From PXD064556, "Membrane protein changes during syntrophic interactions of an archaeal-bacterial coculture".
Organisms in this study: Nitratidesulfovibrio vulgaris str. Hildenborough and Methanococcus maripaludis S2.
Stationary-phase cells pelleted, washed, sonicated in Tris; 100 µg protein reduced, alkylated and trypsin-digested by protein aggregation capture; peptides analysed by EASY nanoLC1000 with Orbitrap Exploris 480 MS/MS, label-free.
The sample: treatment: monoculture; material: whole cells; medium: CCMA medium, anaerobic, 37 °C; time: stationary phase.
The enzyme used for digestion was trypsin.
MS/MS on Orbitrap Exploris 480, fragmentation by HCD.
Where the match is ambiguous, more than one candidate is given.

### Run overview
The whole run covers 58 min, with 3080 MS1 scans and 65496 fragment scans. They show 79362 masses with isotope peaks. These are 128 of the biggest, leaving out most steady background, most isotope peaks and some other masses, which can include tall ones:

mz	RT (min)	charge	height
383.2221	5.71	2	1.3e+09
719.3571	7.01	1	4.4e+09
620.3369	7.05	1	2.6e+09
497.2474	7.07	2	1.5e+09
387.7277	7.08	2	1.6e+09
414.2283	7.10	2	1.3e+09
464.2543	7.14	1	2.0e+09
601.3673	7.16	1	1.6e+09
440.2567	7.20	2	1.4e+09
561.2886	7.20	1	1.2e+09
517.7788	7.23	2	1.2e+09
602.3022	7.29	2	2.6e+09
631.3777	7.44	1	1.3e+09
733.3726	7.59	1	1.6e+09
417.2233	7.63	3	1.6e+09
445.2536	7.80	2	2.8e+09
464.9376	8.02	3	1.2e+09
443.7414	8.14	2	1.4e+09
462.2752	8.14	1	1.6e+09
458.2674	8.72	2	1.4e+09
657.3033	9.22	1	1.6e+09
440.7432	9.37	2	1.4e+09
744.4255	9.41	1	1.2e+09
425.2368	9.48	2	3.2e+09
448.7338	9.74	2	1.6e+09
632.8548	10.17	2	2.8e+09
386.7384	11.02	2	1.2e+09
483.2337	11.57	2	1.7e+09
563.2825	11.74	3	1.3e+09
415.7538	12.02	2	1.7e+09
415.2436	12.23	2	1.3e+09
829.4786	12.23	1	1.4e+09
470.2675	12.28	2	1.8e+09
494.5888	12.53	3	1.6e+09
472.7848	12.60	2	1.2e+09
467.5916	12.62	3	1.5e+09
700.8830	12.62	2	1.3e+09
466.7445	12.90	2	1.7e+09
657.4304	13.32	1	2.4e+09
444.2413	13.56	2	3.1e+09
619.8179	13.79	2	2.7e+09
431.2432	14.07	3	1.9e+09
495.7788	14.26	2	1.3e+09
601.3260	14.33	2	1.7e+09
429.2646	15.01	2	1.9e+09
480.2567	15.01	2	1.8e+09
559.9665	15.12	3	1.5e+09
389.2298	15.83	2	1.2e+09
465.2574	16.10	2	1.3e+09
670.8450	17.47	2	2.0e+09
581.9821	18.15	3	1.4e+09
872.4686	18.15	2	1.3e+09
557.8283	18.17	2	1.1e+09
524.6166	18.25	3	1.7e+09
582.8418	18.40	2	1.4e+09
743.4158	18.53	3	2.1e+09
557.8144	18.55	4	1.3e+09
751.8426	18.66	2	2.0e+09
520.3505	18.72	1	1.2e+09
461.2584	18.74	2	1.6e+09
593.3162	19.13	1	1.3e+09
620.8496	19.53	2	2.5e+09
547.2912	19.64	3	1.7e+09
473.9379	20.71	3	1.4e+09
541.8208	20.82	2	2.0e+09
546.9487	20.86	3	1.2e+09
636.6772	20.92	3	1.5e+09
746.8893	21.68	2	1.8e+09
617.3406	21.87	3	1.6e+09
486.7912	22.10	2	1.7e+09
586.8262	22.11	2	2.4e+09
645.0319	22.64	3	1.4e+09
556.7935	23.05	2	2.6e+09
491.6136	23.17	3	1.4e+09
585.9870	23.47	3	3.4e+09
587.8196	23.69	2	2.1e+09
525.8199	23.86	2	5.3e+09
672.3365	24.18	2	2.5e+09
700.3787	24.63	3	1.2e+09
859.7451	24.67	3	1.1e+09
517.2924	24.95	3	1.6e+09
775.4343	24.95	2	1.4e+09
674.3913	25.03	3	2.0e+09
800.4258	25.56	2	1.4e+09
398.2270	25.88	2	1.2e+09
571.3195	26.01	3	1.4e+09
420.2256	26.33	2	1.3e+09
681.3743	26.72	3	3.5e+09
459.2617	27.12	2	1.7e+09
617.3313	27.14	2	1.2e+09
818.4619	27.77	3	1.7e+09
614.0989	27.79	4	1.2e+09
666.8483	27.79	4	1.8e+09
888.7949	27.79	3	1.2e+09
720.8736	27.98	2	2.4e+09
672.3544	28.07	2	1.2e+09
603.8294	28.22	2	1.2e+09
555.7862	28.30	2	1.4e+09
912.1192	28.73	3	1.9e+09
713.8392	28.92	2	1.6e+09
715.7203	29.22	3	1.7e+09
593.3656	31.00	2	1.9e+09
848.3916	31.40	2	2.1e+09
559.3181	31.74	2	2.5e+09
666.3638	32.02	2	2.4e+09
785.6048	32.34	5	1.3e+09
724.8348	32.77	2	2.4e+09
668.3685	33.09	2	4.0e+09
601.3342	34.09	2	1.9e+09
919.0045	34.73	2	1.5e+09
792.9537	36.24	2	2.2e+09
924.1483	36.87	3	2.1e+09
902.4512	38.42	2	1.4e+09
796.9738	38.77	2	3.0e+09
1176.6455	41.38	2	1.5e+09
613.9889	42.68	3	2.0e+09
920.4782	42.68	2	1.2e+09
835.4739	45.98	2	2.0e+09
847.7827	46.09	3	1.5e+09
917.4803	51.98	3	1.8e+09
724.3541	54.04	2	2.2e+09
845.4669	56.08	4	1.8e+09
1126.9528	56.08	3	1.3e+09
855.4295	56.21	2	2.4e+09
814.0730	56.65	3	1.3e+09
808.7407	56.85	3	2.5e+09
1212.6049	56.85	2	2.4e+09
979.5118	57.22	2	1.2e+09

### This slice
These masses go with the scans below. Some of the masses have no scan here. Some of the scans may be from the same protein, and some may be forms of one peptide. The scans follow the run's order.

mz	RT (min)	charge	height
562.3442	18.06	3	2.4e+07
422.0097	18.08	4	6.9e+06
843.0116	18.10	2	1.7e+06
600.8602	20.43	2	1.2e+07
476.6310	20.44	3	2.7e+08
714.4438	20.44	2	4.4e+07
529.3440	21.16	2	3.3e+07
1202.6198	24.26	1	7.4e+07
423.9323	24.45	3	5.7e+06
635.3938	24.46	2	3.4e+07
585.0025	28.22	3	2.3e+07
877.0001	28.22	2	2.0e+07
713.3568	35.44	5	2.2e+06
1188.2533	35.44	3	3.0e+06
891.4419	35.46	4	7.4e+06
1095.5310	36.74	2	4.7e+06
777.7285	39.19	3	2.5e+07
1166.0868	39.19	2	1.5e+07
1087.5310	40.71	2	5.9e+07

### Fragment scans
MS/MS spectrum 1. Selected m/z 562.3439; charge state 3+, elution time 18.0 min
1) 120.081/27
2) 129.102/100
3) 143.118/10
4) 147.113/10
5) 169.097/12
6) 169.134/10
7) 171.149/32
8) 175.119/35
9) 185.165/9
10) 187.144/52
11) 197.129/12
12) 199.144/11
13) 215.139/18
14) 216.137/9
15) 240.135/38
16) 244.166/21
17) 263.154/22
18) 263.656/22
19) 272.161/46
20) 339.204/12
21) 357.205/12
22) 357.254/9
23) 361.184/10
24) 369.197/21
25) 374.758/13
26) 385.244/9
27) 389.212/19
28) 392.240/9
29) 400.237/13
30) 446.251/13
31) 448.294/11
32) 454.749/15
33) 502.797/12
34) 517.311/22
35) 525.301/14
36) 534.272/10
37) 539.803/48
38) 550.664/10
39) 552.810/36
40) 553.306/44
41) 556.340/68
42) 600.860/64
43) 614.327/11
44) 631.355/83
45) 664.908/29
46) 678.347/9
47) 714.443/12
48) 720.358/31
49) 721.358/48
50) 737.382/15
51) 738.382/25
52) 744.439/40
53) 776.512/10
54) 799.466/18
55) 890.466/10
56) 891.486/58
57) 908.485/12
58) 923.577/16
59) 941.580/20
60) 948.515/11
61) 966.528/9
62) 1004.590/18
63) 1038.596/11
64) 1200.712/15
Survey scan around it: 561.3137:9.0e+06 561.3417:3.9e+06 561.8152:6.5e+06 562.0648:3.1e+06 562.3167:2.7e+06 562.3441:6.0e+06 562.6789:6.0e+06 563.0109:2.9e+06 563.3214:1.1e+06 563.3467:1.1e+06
Putative IDs:
1) EKVKPVLFINKVDR (99%)
What each peak is: {"Imm-F": 120.081, "y1": 175.119, "b2-H2O": 240.135, "b3-H2O": 339.204, "y3": 389.212, "y7 2+": 446.251, "y8 2+": 502.797, "y4": 517.311, "prec-H2O 3+": 556.340, "y10 2+": 600.860, "y5-NH3": 614.327, "y5": 631.355, "y11 2+": 664.908, "y12 2+": 714.443, "y6": 744.439, "b7-H2O": 776.512, "b8-H2O": 923.577, "b8": 941.580, "y8": 1004.590, "y10": 1200.712}

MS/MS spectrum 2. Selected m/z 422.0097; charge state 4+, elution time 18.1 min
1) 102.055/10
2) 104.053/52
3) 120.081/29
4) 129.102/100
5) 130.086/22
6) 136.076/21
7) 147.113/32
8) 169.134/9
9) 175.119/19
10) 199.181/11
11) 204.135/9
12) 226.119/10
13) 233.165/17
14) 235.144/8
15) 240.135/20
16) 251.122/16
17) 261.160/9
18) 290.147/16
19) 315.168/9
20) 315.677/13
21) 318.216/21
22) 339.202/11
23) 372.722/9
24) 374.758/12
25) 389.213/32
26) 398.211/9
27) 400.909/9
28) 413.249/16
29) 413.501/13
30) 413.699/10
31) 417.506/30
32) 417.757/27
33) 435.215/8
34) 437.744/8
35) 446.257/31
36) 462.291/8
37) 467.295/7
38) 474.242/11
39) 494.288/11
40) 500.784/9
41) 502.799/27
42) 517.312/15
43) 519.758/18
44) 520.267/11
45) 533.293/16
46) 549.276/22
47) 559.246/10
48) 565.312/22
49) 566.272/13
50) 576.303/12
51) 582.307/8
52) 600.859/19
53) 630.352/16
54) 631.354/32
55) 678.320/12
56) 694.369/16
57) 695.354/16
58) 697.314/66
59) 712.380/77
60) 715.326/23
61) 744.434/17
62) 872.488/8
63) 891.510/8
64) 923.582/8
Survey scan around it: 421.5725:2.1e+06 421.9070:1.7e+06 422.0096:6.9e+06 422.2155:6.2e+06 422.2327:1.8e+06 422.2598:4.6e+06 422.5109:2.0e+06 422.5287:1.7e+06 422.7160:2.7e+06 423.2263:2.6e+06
The same neutral mass as scan 1, at another charge and at about the same time. Recurring here: that scan's y1, y3, y4, y5, y6, y7 2+, y8 2+ and y10 2+.
Putative IDs:
1) EKVKPVLFINKVDR (99%)
What each peak is: {"a1": 102.055, "Imm-F": 120.081, "y1": 175.119, "b2-H2O": 240.135, "y2": 290.147, "b3-H2O": 339.202, "y6 2+": 372.722, "y3": 389.213, "y10 3+": 400.909, "prec-H2O 4+": 417.506, "prec-NH3 4+": 417.757, "y7-NH3 2+": 437.744, "y7 2+": 446.257, "b8-H2O 2+": 462.291, "b4-H2O": 467.295, "y8-NH3 2+": 494.288, "y8 2+": 502.799, "y4": 517.312, "y10 2+": 600.859, "y5": 631.354, "y6": 744.434, "y7": 891.510, "b8-H2O": 923.582}

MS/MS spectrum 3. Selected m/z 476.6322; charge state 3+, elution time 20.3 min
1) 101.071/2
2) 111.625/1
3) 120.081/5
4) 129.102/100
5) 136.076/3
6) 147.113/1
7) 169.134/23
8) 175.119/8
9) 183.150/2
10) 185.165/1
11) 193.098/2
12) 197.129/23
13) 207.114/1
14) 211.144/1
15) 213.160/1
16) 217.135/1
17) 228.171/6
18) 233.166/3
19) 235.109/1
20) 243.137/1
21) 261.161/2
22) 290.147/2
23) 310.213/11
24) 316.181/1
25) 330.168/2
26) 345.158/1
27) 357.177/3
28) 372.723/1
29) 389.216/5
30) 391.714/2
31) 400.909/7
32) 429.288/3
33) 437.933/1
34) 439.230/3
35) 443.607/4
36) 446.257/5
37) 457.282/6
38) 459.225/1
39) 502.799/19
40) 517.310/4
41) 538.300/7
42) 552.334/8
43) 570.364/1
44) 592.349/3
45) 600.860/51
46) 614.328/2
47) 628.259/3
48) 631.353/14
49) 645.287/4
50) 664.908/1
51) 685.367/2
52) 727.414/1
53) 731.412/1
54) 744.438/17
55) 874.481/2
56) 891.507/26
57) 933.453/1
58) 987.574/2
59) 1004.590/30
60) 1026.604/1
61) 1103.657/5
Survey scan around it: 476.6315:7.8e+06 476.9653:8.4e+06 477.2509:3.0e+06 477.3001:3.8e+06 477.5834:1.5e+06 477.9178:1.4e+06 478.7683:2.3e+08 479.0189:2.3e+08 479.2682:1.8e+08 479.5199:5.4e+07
Compared with scan 2, the neutral mass is about 257.13 Da lighter. Shared peaks include that scan's y5, y6, y6 2+, y7, y7 2+, y8 2+, y10 2+ and y10 3+.
Putative IDs:
1) VKPVLFINKVDR (99%)
What each peak is: {"Imm-F": 120.081, "internal PV-CO": 169.134, "y1": 175.119, "internal VL-CO": 185.165, "internal PV": 197.129, "b2-NH3": 211.144, "internal VL": 213.160, "b2": 228.171, "internal LF-CO": 233.166, "internal LF": 261.161, "y2": 290.147, "internal PVL": 310.213, "y5 2+": 316.181, "y6 2+": 372.723, "y3": 389.216, "y10 3+": 400.909, "y11 3+": 443.607, "y7 2+": 446.257, "internal PVLF": 457.282, "y8 2+": 502.799, "y4": 517.310, "y9 2+": 552.334, "internal PVLFI": 570.364, "y10-NH3 2+": 592.349, "y10 2+": 600.860, "y5-NH3": 614.328, "y5": 631.353, "y11 2+": 664.908, "y6-NH3": 727.414, "y6": 744.438, "y7-NH3": 874.481, "y7": 891.507, "y8": 1004.590, "y9": 1103.657}

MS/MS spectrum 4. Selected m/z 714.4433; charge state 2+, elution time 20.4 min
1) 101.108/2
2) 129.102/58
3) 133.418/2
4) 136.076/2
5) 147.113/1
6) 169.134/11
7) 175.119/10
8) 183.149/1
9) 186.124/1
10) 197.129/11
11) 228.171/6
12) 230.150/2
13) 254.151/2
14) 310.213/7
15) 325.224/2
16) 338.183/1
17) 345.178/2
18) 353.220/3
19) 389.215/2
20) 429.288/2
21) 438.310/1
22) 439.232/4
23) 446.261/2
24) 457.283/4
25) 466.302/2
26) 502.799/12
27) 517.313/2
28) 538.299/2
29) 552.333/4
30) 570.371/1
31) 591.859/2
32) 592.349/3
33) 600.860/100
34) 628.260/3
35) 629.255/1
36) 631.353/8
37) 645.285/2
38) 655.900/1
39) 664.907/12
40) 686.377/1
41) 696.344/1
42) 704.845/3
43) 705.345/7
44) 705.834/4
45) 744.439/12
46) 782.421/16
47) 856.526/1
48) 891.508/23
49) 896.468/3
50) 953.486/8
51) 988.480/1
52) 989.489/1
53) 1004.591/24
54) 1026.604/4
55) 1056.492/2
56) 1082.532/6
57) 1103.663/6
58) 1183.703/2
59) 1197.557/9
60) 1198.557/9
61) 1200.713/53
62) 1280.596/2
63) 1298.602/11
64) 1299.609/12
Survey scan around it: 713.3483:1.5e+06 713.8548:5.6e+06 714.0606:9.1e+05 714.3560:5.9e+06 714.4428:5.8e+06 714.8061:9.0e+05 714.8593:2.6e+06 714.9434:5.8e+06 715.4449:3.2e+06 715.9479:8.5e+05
Same neutral mass as scan 3, in a different charge state and at about the same time. The peaks in common include scan 3's y7, y7 2+, y8, y8 2+, y9, y9 2+, y10 2+ and y11 2+.
Putative IDs:
1) VKPVLFINKVDR (99%)
What each peak is: {"Imm-K": 101.108, "internal PV-CO": 169.134, "y1": 175.119, "internal PV": 197.129, "b2": 228.171, "internal PVL": 310.213, "b3": 325.224, "y3": 389.215, "internal KPVL": 438.310, "y7 2+": 446.261, "internal PVLF": 457.283, "y8 2+": 502.799, "y4": 517.313, "y9 2+": 552.333, "internal PVLFI": 570.371, "y10-H2O 2+": 591.859, "y10-NH3 2+": 592.349, "y10 2+": 600.860, "y5": 631.353, "y11-H2O 2+": 655.900, "y11 2+": 664.907, "y6": 744.439, "y7": 891.508, "y8": 1004.591, "y9": 1103.663, "y10": 1200.713}

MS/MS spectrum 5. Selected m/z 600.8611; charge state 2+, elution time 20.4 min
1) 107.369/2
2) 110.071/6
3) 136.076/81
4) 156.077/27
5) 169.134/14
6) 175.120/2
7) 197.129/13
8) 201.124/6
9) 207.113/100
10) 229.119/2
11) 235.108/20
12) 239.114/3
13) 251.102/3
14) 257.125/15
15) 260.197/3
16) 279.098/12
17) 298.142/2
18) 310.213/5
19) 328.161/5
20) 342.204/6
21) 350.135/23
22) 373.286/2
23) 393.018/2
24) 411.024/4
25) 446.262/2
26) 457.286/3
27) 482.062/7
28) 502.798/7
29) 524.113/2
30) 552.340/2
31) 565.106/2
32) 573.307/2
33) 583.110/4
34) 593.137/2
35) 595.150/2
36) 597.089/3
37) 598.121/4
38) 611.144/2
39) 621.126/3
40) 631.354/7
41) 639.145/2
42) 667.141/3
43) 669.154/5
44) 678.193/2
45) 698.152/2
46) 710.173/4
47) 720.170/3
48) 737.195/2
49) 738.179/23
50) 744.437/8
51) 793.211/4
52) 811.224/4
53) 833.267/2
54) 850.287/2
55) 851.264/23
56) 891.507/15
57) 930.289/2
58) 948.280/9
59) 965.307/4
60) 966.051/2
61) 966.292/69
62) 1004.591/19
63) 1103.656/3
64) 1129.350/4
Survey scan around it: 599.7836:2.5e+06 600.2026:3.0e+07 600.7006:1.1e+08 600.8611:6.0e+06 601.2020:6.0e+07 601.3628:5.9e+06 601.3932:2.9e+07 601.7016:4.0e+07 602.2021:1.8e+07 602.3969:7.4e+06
Relative to scan 4, this peptide measures about 227.16 Da lighter. The peaks in common include scan 4's y1, y5, y6, y7, y7 2+, y8, y8 2+ and y9.
Putative IDs:
1) PVLFINKVDR (99%)
What each peak is: {"a2": 169.134, "y1": 175.120, "b2": 197.129, "b3": 310.213, "y7 2+": 446.262, "b4": 457.286, "y8 2+": 502.798, "y5": 631.354, "y6": 744.437, "y7": 891.507, "y8": 1004.591, "y9": 1103.656}

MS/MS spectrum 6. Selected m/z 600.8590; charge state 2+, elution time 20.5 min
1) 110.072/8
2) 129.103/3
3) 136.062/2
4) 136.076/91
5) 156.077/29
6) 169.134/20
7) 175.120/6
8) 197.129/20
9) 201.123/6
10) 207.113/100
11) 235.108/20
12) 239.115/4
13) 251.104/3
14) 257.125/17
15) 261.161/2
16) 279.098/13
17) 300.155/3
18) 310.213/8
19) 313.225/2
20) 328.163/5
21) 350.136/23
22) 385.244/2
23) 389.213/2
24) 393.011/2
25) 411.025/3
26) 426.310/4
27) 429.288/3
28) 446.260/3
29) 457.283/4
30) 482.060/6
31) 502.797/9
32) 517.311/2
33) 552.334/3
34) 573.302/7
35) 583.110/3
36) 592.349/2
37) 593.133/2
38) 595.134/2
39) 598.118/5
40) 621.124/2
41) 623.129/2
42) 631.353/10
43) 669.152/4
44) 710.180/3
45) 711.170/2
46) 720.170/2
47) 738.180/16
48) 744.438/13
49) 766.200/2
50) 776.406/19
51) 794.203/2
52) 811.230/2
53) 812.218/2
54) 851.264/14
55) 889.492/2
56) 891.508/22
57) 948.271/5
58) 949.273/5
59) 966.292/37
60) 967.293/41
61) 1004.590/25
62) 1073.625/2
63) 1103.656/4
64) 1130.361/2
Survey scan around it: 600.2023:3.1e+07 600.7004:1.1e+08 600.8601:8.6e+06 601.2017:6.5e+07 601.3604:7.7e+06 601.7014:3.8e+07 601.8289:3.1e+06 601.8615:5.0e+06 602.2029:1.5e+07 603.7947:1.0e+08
The same precursor as scan 5 and at about the same time. The peaks in common include scan 5's y1, y5, y6, y7, y7 2+, y8, y8 2+ and y9.
Putative IDs:
1) PVLFINKVDR (99%)
What each peak is: {"a2": 169.134, "y1": 175.120, "b2": 197.129, "b3": 310.213, "y3": 389.213, "a4": 429.288, "y7 2+": 446.260, "b4": 457.283, "y8 2+": 502.797, "y4": 517.311, "y9 2+": 552.334, "prec-NH3 2+": 592.349, "y5": 631.353, "y6": 744.438, "y7": 891.508, "y8": 1004.590, "y9": 1103.656}

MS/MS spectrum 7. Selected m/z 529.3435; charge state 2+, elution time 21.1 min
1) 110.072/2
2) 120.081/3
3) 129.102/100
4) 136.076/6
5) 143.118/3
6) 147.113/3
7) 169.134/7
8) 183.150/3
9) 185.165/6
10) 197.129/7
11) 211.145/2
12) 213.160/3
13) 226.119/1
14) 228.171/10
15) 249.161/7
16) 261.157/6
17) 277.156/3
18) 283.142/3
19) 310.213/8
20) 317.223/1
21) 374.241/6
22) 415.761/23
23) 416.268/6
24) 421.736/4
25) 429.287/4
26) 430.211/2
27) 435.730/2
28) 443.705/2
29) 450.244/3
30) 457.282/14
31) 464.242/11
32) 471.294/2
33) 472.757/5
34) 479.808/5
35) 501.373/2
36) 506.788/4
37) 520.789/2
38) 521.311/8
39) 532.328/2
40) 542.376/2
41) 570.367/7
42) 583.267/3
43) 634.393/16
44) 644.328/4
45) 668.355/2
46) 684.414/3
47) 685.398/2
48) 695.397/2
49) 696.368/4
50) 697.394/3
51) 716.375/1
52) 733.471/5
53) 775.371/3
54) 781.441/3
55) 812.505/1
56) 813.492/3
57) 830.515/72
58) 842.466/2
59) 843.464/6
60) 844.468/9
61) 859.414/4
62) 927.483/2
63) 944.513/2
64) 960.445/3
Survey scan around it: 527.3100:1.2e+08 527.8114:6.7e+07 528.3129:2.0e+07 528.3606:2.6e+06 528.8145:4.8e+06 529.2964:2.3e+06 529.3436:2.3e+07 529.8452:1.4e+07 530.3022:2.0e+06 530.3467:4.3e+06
Against scan 4, the neutral mass is about 370.20 Da lighter. Shared peaks include that scan's b2. Moved by the same mass: scan 4's y4 to 147.113 (y1 here), y5 to 261.157 (y2 here), y6 to 374.241 (y3 here), y7 to 521.311 (y4 here), y8 to 634.393 (y5 here).
Putative IDs:
1) VKPVLFINK (99%)
What each peak is: {"Imm-F": 120.081, "y1-H2O": 129.102, "y1": 147.113, "b2-NH3": 211.145, "b2": 228.171, "y2": 261.157, "internal PVL": 310.213, "y3": 374.241, "y7 2+": 415.761, "internal PVLF": 457.282, "y8-NH3 2+": 471.294, "y8 2+": 479.808, "y4": 521.311, "internal PVLFI": 570.367, "y5": 634.393, "internal PVLFIN": 684.414, "y7-NH3": 813.492, "y7": 830.515}

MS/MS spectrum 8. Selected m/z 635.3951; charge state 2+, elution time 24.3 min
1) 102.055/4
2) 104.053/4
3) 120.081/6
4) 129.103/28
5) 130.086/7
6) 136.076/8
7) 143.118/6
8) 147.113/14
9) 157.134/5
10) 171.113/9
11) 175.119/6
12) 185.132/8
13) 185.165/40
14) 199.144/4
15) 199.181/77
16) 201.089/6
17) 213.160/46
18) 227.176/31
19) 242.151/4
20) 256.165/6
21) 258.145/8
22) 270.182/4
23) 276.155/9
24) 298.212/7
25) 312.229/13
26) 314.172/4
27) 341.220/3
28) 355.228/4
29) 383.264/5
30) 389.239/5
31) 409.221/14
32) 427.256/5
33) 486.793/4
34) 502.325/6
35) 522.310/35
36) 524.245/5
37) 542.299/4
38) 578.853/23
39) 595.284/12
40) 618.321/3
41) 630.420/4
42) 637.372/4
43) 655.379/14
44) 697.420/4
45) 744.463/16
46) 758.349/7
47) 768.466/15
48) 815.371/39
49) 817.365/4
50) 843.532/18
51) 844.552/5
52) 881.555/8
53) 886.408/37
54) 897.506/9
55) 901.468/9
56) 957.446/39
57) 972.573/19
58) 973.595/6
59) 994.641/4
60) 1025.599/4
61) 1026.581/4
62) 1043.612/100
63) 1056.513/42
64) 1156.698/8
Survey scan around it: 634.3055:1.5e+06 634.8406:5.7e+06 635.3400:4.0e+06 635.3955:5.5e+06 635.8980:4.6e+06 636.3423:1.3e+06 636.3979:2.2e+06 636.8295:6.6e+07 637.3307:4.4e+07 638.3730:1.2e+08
Putative IDs:
1) IIAEVNKLIEK (99%)
What each peak is: {"Imm-E": 102.055, "y1-H2O": 129.103, "y1-NH3": 130.086, "y1": 147.113, "a2": 199.181, "internal AE": 201.089, "b2": 227.176, "y2-H2O": 258.145, "y2": 276.155, "b3": 298.212, "internal IAE": 314.172, "y3": 389.239, "b4": 427.256, "y8 2+": 486.793, "y4": 502.325, "y9 2+": 522.310, "y10 2+": 578.853, "y5": 630.420, "y6": 744.463, "b7": 768.466, "y7": 843.532, "b8": 881.555, "y8": 972.573, "b9": 994.641, "y9-H2O": 1025.599, "y9-NH3": 1026.581, "y9": 1043.612, "y10": 1156.698}
Probable second peptide in the scan: IVVAAGYADAYR (2+), giving y1 175.119, b2 213.160, b3 312.229, b4 383.264, y3 409.221, y4 524.245, y5 595.284, y6 758.349, y7 815.371, y8 886.408, y9 957.446, y10 1056.513

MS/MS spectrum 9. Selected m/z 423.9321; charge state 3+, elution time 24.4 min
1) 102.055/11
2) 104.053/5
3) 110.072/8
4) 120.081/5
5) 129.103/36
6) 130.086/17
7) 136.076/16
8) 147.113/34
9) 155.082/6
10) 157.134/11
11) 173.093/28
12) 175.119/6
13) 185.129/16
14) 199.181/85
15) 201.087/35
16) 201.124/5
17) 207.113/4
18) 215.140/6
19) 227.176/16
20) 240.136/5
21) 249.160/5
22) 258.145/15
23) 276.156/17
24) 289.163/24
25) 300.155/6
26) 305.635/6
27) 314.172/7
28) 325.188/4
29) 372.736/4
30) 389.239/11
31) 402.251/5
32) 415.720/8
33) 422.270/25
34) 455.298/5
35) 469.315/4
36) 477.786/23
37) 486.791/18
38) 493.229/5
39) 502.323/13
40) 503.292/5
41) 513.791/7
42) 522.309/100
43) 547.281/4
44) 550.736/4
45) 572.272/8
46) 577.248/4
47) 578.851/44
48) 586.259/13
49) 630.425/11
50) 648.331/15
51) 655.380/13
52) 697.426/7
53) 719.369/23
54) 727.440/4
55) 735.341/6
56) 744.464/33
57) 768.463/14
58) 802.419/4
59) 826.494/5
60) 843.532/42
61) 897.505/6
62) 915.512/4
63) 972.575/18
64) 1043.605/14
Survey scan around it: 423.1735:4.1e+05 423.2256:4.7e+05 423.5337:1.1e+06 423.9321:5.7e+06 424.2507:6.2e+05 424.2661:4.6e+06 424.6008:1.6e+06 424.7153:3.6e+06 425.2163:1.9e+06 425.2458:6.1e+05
Same neutral mass as scan 8, in a different charge state and at about the same time. Shared peaks include scan 8's y5, y6, y7, y8, y8 2+, y9, y9 2+ and y10 2+.
Putative IDs:
1) IIAEVNKLIEK (99%)
What each peak is: {"Imm-E": 102.055, "y1-H2O": 129.103, "y1-NH3": 130.086, "y1": 147.113, "internal IA-CO": 157.134, "internal AE-CO": 173.093, "internal IA": 185.129, "a2": 199.181, "internal AE": 201.087, "b2": 227.176, "y2-H2O": 258.145, "y2": 276.156, "internal AEV": 300.155, "internal IAE": 314.172, "y6 2+": 372.736, "y3": 389.239, "y7 2+": 422.270, "internal VNKL": 455.298, "internal NKLI": 469.315, "y8-H2O 2+": 477.786, "y8 2+": 486.791, "y4": 502.323, "y9-NH3 2+": 513.791, "y9 2+": 522.309, "y10 2+": 578.851, "y5": 630.425, "y6-NH3": 727.440, "y6": 744.464, "b7": 768.463, "y7": 843.532, "y8": 972.575, "y9": 1043.605}

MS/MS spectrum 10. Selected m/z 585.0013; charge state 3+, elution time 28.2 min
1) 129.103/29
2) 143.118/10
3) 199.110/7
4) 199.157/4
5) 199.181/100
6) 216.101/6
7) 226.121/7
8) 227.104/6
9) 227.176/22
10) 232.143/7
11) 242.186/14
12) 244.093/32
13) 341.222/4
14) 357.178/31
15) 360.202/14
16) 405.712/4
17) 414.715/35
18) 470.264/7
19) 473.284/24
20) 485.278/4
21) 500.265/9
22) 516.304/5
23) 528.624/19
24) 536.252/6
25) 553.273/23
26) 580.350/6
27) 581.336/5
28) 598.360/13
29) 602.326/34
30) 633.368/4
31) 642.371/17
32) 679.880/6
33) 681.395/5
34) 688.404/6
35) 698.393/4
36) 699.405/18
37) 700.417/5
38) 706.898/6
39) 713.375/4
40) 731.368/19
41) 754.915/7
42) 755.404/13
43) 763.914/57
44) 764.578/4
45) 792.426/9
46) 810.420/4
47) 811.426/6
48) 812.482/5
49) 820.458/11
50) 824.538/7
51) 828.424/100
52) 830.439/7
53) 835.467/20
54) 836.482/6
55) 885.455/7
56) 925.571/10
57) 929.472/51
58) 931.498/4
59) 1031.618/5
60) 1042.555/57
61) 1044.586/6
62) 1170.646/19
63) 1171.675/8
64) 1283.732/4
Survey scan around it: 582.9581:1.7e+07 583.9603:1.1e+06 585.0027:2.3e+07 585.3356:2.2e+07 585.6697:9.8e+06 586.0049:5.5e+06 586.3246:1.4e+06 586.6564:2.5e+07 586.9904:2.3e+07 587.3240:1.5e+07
Putative IDs:
1) LINELKLTPEELQGR (99%)
What each peak is: {"internal TP": 199.110, "a2": 199.181, "internal NE-CO": 216.101, "internal PE": 227.104, "b2": 227.176, "y2": 232.143, "internal LK": 242.186, "internal NE": 244.093, "b3": 341.222, "y6-H2O 2+": 357.178, "y3": 360.202, "y7-H2O 2+": 405.712, "y7 2+": 414.715, "b4": 470.264, "y4": 473.284, "y5": 602.326, "y11-H2O 2+": 633.368, "y11 2+": 642.371, "b12-H2O 2+": 688.404, "y12 2+": 706.898, "y6": 731.368, "y13-H2O 2+": 754.915, "y13-NH3 2+": 755.404, "y13 2+": 763.914, "y7-H2O": 810.420, "y14 2+": 820.458, "y7": 828.424, "b8": 925.571, "y8": 929.472, "y9": 1042.555, "y10": 1170.646, "y11": 1283.732}

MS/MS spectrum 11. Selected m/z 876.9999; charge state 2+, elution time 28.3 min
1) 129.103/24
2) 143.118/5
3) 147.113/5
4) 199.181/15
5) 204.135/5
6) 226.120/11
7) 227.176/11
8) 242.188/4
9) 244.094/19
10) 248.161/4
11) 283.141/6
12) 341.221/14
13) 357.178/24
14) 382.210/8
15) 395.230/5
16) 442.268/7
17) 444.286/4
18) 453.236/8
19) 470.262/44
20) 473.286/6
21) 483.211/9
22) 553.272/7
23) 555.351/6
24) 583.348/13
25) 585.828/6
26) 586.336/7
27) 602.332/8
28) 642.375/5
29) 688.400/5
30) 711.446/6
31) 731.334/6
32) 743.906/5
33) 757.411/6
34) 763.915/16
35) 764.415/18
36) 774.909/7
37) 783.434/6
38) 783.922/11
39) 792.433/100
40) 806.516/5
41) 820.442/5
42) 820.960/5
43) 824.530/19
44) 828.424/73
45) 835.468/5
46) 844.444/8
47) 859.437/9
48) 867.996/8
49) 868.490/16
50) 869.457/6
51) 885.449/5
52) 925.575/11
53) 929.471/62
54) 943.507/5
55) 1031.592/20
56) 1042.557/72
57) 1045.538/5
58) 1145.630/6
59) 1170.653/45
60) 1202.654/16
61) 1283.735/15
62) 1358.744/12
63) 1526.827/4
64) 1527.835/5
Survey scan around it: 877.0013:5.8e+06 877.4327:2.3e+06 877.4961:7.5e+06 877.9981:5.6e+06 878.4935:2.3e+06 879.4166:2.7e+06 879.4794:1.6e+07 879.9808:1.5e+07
Same neutral mass as scan 10, in a different charge state and at about the same time. Shared peaks include scan 10's y5, y7, y8, y9, y10, y11, y11 2+ and y13 2+.
Putative IDs:
1) LINELKLTPEELQGR (99%)
What each peak is: {"a2": 199.181, "b2": 227.176, "internal LK": 242.188, "internal NE": 244.094, "b3": 341.221, "internal INE": 357.178, "a4": 442.268, "b4-NH3": 453.236, "b4": 470.262, "y4": 473.286, "a5": 555.351, "b5": 583.348, "y10 2+": 585.828, "y5": 602.332, "y11 2+": 642.375, "b12-H2O 2+": 688.400, "b6": 711.446, "y13 2+": 763.915, "y13 2+ iso1": 764.415, "b7-H2O": 806.516, "b7": 824.530, "y7": 828.424, "prec-H2O 2+": 867.996, "prec-NH3 2+": 868.490, "b8": 925.575, "y8": 929.471, "y9": 1042.557, "y10": 1170.653, "y11": 1283.735, "y13": 1526.827, "y13 iso1": 1527.835}

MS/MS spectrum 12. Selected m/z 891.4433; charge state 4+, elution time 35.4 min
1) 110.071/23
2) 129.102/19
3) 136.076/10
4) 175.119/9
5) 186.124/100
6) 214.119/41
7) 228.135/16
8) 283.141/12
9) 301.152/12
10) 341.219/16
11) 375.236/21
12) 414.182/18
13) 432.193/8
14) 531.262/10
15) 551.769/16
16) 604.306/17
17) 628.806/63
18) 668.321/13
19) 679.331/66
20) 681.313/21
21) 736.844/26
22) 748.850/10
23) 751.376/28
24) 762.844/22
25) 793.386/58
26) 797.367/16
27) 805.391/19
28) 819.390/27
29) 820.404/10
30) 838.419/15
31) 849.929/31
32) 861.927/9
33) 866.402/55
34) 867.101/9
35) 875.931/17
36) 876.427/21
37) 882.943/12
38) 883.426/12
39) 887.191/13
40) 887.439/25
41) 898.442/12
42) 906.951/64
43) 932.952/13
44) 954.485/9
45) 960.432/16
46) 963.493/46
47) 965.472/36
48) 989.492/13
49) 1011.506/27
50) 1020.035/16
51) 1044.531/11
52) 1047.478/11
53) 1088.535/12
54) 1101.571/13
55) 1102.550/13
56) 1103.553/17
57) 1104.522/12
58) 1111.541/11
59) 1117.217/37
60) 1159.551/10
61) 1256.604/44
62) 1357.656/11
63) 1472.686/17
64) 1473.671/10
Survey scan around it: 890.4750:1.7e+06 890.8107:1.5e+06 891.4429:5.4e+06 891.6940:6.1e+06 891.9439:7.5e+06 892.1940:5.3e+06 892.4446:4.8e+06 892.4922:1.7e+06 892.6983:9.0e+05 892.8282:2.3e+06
Putative IDs:
1) NVSMVHEYSGKEYLINLIDTPGHVDFGGDVTR (99%)
What each peak is: {"Imm-H": 110.071, "Imm-Y": 136.076, "y1": 175.119, "a2": 186.124, "b2": 214.119, "internal IN": 228.135, "b3-H2O": 283.141, "b3": 301.152, "internal LIN": 341.219, "y3": 375.236, "b4-H2O": 414.182, "b4": 432.193, "b5": 531.262, "y10 2+": 551.769, "y6": 604.306, "y12 2+": 628.806, "b6": 668.321, "y13 2+": 679.331, "b12 2+": 681.313, "y14 2+": 736.844, "y7": 751.376, "b13 2+": 762.844, "y15 2+": 793.386, "b7": 797.367, "b14 2+": 819.390, "y16 2+": 849.929, "y8": 866.402, "b15 2+": 875.931, "b15 2+ iso1": 876.427, "prec-NH3 4+": 887.191, "prec-NH3 4+ iso1": 887.439, "y17-NH3 2+": 898.442, "y17 2+": 906.951, "b16 2+": 932.952, "y18-H2O 2+": 954.485, "b8": 960.432, "y18 2+": 963.493, "y9": 965.472, "b17 2+": 989.492, "y27 3+": 1011.506, "y19 2+": 1020.035, "y28 3+": 1044.531, "y20 2+": 1101.571, "b19 2+": 1103.553, "y30 3+": 1117.217, "y11": 1159.551, "y12": 1256.604, "y13": 1357.656, "y14": 1472.686}

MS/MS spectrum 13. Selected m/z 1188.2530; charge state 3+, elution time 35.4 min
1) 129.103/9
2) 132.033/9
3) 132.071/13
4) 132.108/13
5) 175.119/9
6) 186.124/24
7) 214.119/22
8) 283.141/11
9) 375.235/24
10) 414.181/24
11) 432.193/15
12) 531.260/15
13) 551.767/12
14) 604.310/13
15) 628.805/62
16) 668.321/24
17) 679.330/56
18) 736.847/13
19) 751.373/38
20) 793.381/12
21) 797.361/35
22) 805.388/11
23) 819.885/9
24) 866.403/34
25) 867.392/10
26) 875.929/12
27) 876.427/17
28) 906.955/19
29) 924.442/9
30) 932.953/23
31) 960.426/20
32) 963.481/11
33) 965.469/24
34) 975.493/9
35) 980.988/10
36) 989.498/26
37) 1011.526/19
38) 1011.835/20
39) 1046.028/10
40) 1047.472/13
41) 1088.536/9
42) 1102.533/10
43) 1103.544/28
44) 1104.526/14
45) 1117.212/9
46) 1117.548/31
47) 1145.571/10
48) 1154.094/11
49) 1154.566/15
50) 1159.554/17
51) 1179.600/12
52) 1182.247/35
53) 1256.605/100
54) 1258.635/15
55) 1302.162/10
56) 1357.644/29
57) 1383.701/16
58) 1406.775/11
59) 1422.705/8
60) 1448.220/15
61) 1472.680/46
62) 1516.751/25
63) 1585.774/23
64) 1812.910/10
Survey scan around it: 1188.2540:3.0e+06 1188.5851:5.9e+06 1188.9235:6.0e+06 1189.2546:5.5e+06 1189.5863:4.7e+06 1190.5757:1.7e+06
The same neutral mass as scan 12, in a different charge state and at about the same time. The peaks in common include that scan's y13, y13 2+, y14, y14 2+, y15 2+, y17 2+, y18 2+ and y30 3+.
Putative IDs:
1) NVSMVHEYSGKEYLINLIDTPGHVDFGGDVTR (99%)
What each peak is: {"y1": 175.119, "a2": 186.124, "b2": 214.119, "b3-H2O": 283.141, "y3": 375.235, "b4-H2O": 414.181, "b4": 432.193, "b5": 531.260, "y10 2+": 551.767, "y6": 604.310, "y12 2+": 628.805, "b6": 668.321, "y13 2+": 679.330, "y14 2+": 736.847, "y7": 751.373, "y15 2+": 793.381, "b7": 797.361, "y8": 866.403, "b15 2+": 875.929, "b15 2+ iso1": 876.427, "y17 2+": 906.955, "b16-NH3 2+": 924.442, "b16 2+": 932.953, "b8": 960.426, "y18 2+": 963.481, "y9": 965.469, "b17-NH3 2+": 980.988, "b17 2+": 989.498, "y19-NH3 2+": 1011.526, "b18 2+": 1046.028, "b9": 1047.472, "y10": 1102.533, "b19 2+": 1103.544, "y30 3+": 1117.212, "y30 3+ iso1": 1117.548, "b20-NH3 2+": 1145.571, "y11": 1159.554, "prec-H2O 3+": 1182.247, "y12": 1256.605, "y23 2+": 1258.635, "y24 2+": 1302.162, "y13": 1357.644, "y25 2+": 1383.701, "y26 2+": 1448.220, "y14": 1472.680, "y27 2+": 1516.751, "y15": 1585.774, "y17": 1812.910}

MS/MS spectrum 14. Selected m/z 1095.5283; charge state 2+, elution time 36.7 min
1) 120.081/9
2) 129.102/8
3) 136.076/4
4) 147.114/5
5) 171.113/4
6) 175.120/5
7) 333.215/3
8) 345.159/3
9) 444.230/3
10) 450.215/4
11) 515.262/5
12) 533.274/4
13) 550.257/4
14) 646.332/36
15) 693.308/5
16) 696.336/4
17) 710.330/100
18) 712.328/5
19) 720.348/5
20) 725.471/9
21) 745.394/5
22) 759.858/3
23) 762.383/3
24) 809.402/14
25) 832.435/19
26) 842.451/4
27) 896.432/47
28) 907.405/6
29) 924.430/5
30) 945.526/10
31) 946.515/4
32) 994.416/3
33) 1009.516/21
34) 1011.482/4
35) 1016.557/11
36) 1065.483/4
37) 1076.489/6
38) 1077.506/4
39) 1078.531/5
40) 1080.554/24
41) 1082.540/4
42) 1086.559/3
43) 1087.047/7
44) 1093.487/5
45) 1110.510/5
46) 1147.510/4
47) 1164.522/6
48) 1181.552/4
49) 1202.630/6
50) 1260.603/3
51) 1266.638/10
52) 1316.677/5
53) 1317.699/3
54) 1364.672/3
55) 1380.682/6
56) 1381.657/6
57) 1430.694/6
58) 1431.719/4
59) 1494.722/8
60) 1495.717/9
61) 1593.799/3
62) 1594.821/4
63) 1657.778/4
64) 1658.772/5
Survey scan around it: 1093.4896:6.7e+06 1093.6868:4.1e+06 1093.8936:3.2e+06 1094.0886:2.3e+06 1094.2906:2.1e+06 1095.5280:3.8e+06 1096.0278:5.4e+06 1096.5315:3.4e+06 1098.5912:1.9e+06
Putative IDs:
1) VAFGSAYNNWAISVPYM[Oxidation]QR (99%)
What each peak is: {"Imm-F": 120.081, "Imm-Y": 136.076, "b2": 171.113, "y1": 175.120, "b5-H2O": 444.230, "y3": 450.215, "b6-H2O": 515.262, "b6": 533.274, "y5-CH4SO": 646.332, "y5-NH3": 693.308, "b7": 696.336, "y5": 710.330, "y6": 809.402, "y7-CH4SO": 832.435, "y7": 896.432, "b9-NH3": 907.405, "b9": 924.430, "y8-CH4SO": 945.526, "y8": 1009.516, "y9-CH4SO": 1016.557, "y9": 1080.554, "b10-NH3": 1093.487, "b10": 1110.510, "b11-NH3": 1164.522, "b11": 1181.552, "y10-CH4SO": 1202.630, "y10": 1266.638, "y11-CH4SO": 1316.677, "y11": 1380.682, "b13": 1381.657, "y12": 1494.722, "y12 iso1": 1495.717, "y13": 1657.778, "y13 iso1": 1658.772}

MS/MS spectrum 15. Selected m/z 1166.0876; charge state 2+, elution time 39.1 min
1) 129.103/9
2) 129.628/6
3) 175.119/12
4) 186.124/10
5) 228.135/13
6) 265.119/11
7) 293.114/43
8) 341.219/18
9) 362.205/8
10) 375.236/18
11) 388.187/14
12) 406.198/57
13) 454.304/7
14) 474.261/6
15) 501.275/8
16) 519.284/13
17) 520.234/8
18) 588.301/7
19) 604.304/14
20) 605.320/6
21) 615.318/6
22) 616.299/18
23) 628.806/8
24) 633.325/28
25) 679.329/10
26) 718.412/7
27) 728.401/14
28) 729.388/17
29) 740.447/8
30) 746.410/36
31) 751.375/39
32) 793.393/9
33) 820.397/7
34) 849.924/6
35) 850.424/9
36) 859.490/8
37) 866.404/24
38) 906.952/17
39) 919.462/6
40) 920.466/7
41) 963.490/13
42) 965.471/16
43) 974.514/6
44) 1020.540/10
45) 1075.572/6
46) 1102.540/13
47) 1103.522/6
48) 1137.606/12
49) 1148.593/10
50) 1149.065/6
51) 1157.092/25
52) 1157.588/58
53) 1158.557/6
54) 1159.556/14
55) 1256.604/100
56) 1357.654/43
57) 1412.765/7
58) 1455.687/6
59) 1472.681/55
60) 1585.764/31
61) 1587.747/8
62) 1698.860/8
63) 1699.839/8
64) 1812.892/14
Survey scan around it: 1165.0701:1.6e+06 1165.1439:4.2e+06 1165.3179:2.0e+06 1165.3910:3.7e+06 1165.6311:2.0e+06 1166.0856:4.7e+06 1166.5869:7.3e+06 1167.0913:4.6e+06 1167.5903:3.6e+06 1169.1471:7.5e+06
Against scan 13, the neutral mass is about 1231.58 Da lighter. Shared peaks include scan 13's y13, y13 2+, y14, y15, y15 2+, y17, y17 2+ and y18 2+.
Putative IDs:
1) EYLINLIDTPGHVDFGGDVTR (99%)
What each peak is: {"y1": 175.119, "internal IN": 228.135, "a2": 265.119, "b2": 293.114, "internal LIN": 341.219, "y3": 375.236, "b3-H2O": 388.187, "b3": 406.198, "internal LINL": 454.304, "b4-H2O": 501.275, "b4": 519.284, "y6": 604.304, "b5-H2O": 615.318, "b5-NH3": 616.299, "y12 2+": 628.806, "b5": 633.325, "y13 2+": 679.329, "a6": 718.412, "b6-H2O": 728.401, "b6-NH3": 729.388, "b6": 746.410, "y7": 751.375, "y15 2+": 793.393, "y16 2+": 849.924, "y16 2+ iso1": 850.424, "b7": 859.490, "y8": 866.404, "y17 2+": 906.952, "y18 2+": 963.490, "y9": 965.471, "b8": 974.514, "b9": 1075.572, "y10": 1102.540, "prec-H2O 2+": 1157.092, "prec-H2O 2+ iso1": 1157.588, "y11": 1159.556, "y12": 1256.604, "y13": 1357.654, "y14": 1472.681, "y15": 1585.764, "y16": 1698.860, "y17": 1812.892}

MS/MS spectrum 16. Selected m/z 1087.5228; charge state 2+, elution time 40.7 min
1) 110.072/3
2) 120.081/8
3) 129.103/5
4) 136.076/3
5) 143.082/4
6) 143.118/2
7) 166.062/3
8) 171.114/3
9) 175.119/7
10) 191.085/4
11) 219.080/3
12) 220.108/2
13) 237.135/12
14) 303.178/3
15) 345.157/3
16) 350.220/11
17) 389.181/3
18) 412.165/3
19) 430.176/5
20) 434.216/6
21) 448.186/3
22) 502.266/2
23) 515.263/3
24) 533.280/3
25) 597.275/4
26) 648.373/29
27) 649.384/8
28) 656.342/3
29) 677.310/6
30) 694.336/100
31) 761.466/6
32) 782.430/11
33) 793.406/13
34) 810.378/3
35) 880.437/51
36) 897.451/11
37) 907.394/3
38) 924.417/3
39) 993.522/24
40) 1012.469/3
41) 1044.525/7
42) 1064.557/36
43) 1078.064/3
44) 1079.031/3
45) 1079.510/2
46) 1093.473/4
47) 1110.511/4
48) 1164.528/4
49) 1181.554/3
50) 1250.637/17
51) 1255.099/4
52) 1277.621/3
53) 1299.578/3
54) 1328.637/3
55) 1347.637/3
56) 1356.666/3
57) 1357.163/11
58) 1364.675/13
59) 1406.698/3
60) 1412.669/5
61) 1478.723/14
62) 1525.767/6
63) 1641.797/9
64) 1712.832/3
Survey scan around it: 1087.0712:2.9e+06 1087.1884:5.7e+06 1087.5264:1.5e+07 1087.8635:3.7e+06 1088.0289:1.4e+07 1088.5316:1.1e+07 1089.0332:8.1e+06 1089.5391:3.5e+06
Relative to scan 14, the neutral mass is about 16.01 Da lighter. The peaks in common include that scan's b2, b6, b9, b10, b11 and y1. Moved by the same mass: that scan's y5 to 694.336, y6 to 793.406, y7 to 880.437, y8 to 993.522, y9 to 1064.557.
Putative IDs:
1) VAFGSAYNNWAISVPYMQR (90%)
What each peak is: {"Imm-F": 120.081, "Imm-Y": 136.076, "a2": 143.118, "b2": 171.114, "y1": 175.119, "y2": 303.178, "y3": 434.216, "b6-H2O": 515.263, "b6": 533.280, "y4": 597.275, "y5-NH3": 677.310, "y5": 694.336, "y6": 793.406, "b8": 810.378, "y7": 880.437, "b9-NH3": 907.394, "b9": 924.417, "y8": 993.522, "y9": 1064.557, "prec-NH3 2+": 1079.031, "b10-NH3": 1093.473, "b10": 1110.511, "b11-NH3": 1164.528, "b11": 1181.554, "y10": 1250.637, "y11-NH3": 1347.637, "y11": 1364.675, "y12": 1478.723, "y13": 1641.797, "y14": 1712.832}
Probable second peptide in the scan: VHLFGDDIDTDAIIPGAYLK (2+), giving b2 237.135, b3 350.220, y6 648.373, b8 897.451, b9 1012.469, b13 1412.669

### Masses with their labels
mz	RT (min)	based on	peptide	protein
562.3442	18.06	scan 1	EKVKPVLFINKVDR	fusA
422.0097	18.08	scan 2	EKVKPVLFINKVDR	fusA
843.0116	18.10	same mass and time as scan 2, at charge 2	EKVKPVLFINKVDR	fusA
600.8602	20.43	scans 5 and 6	PVLFINKVDR	fusA
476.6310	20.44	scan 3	VKPVLFINKVDR	fusA
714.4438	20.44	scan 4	VKPVLFINKVDR	fusA
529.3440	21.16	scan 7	VKPVLFINK	fusA
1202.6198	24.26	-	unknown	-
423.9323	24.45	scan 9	IIAEVNKLIEK	fusA
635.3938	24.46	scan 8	IIAEVNKLIEK	fusA
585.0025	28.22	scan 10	LINELKLTPEELQGR	fusA
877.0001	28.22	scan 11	LINELKLTPEELQGR	fusA
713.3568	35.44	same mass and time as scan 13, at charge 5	NVSMVHEYSGKEYLINLIDTPGHVDFGGDVTR	fusA
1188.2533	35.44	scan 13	NVSMVHEYSGKEYLINLIDTPGHVDFGGDVTR	fusA
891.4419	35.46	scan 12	NVSMVHEYSGKEYLINLIDTPGHVDFGGDVTR	fusA
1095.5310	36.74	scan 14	VAFGSAYNNWAISVPYM[Oxidation]QR	fusA
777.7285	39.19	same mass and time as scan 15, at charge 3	EYLINLIDTPGHVDFGGDVTR	fusA
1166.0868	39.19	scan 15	EYLINLIDTPGHVDFGGDVTR	fusA
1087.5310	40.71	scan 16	VAFGSAYNNWAISVPYMQR	fusA

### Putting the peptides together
- Scans 1, 2, 3, 4, 5, 6, 7, 8, 9, 10, 11, 12, 13, 14, 15 and 16: 9 peptides of Elongation factor 2 (fusA, Q6LXI2). These scans cover residues 76-107, 139-167, 171-181 and 200-218 of its 727 residues.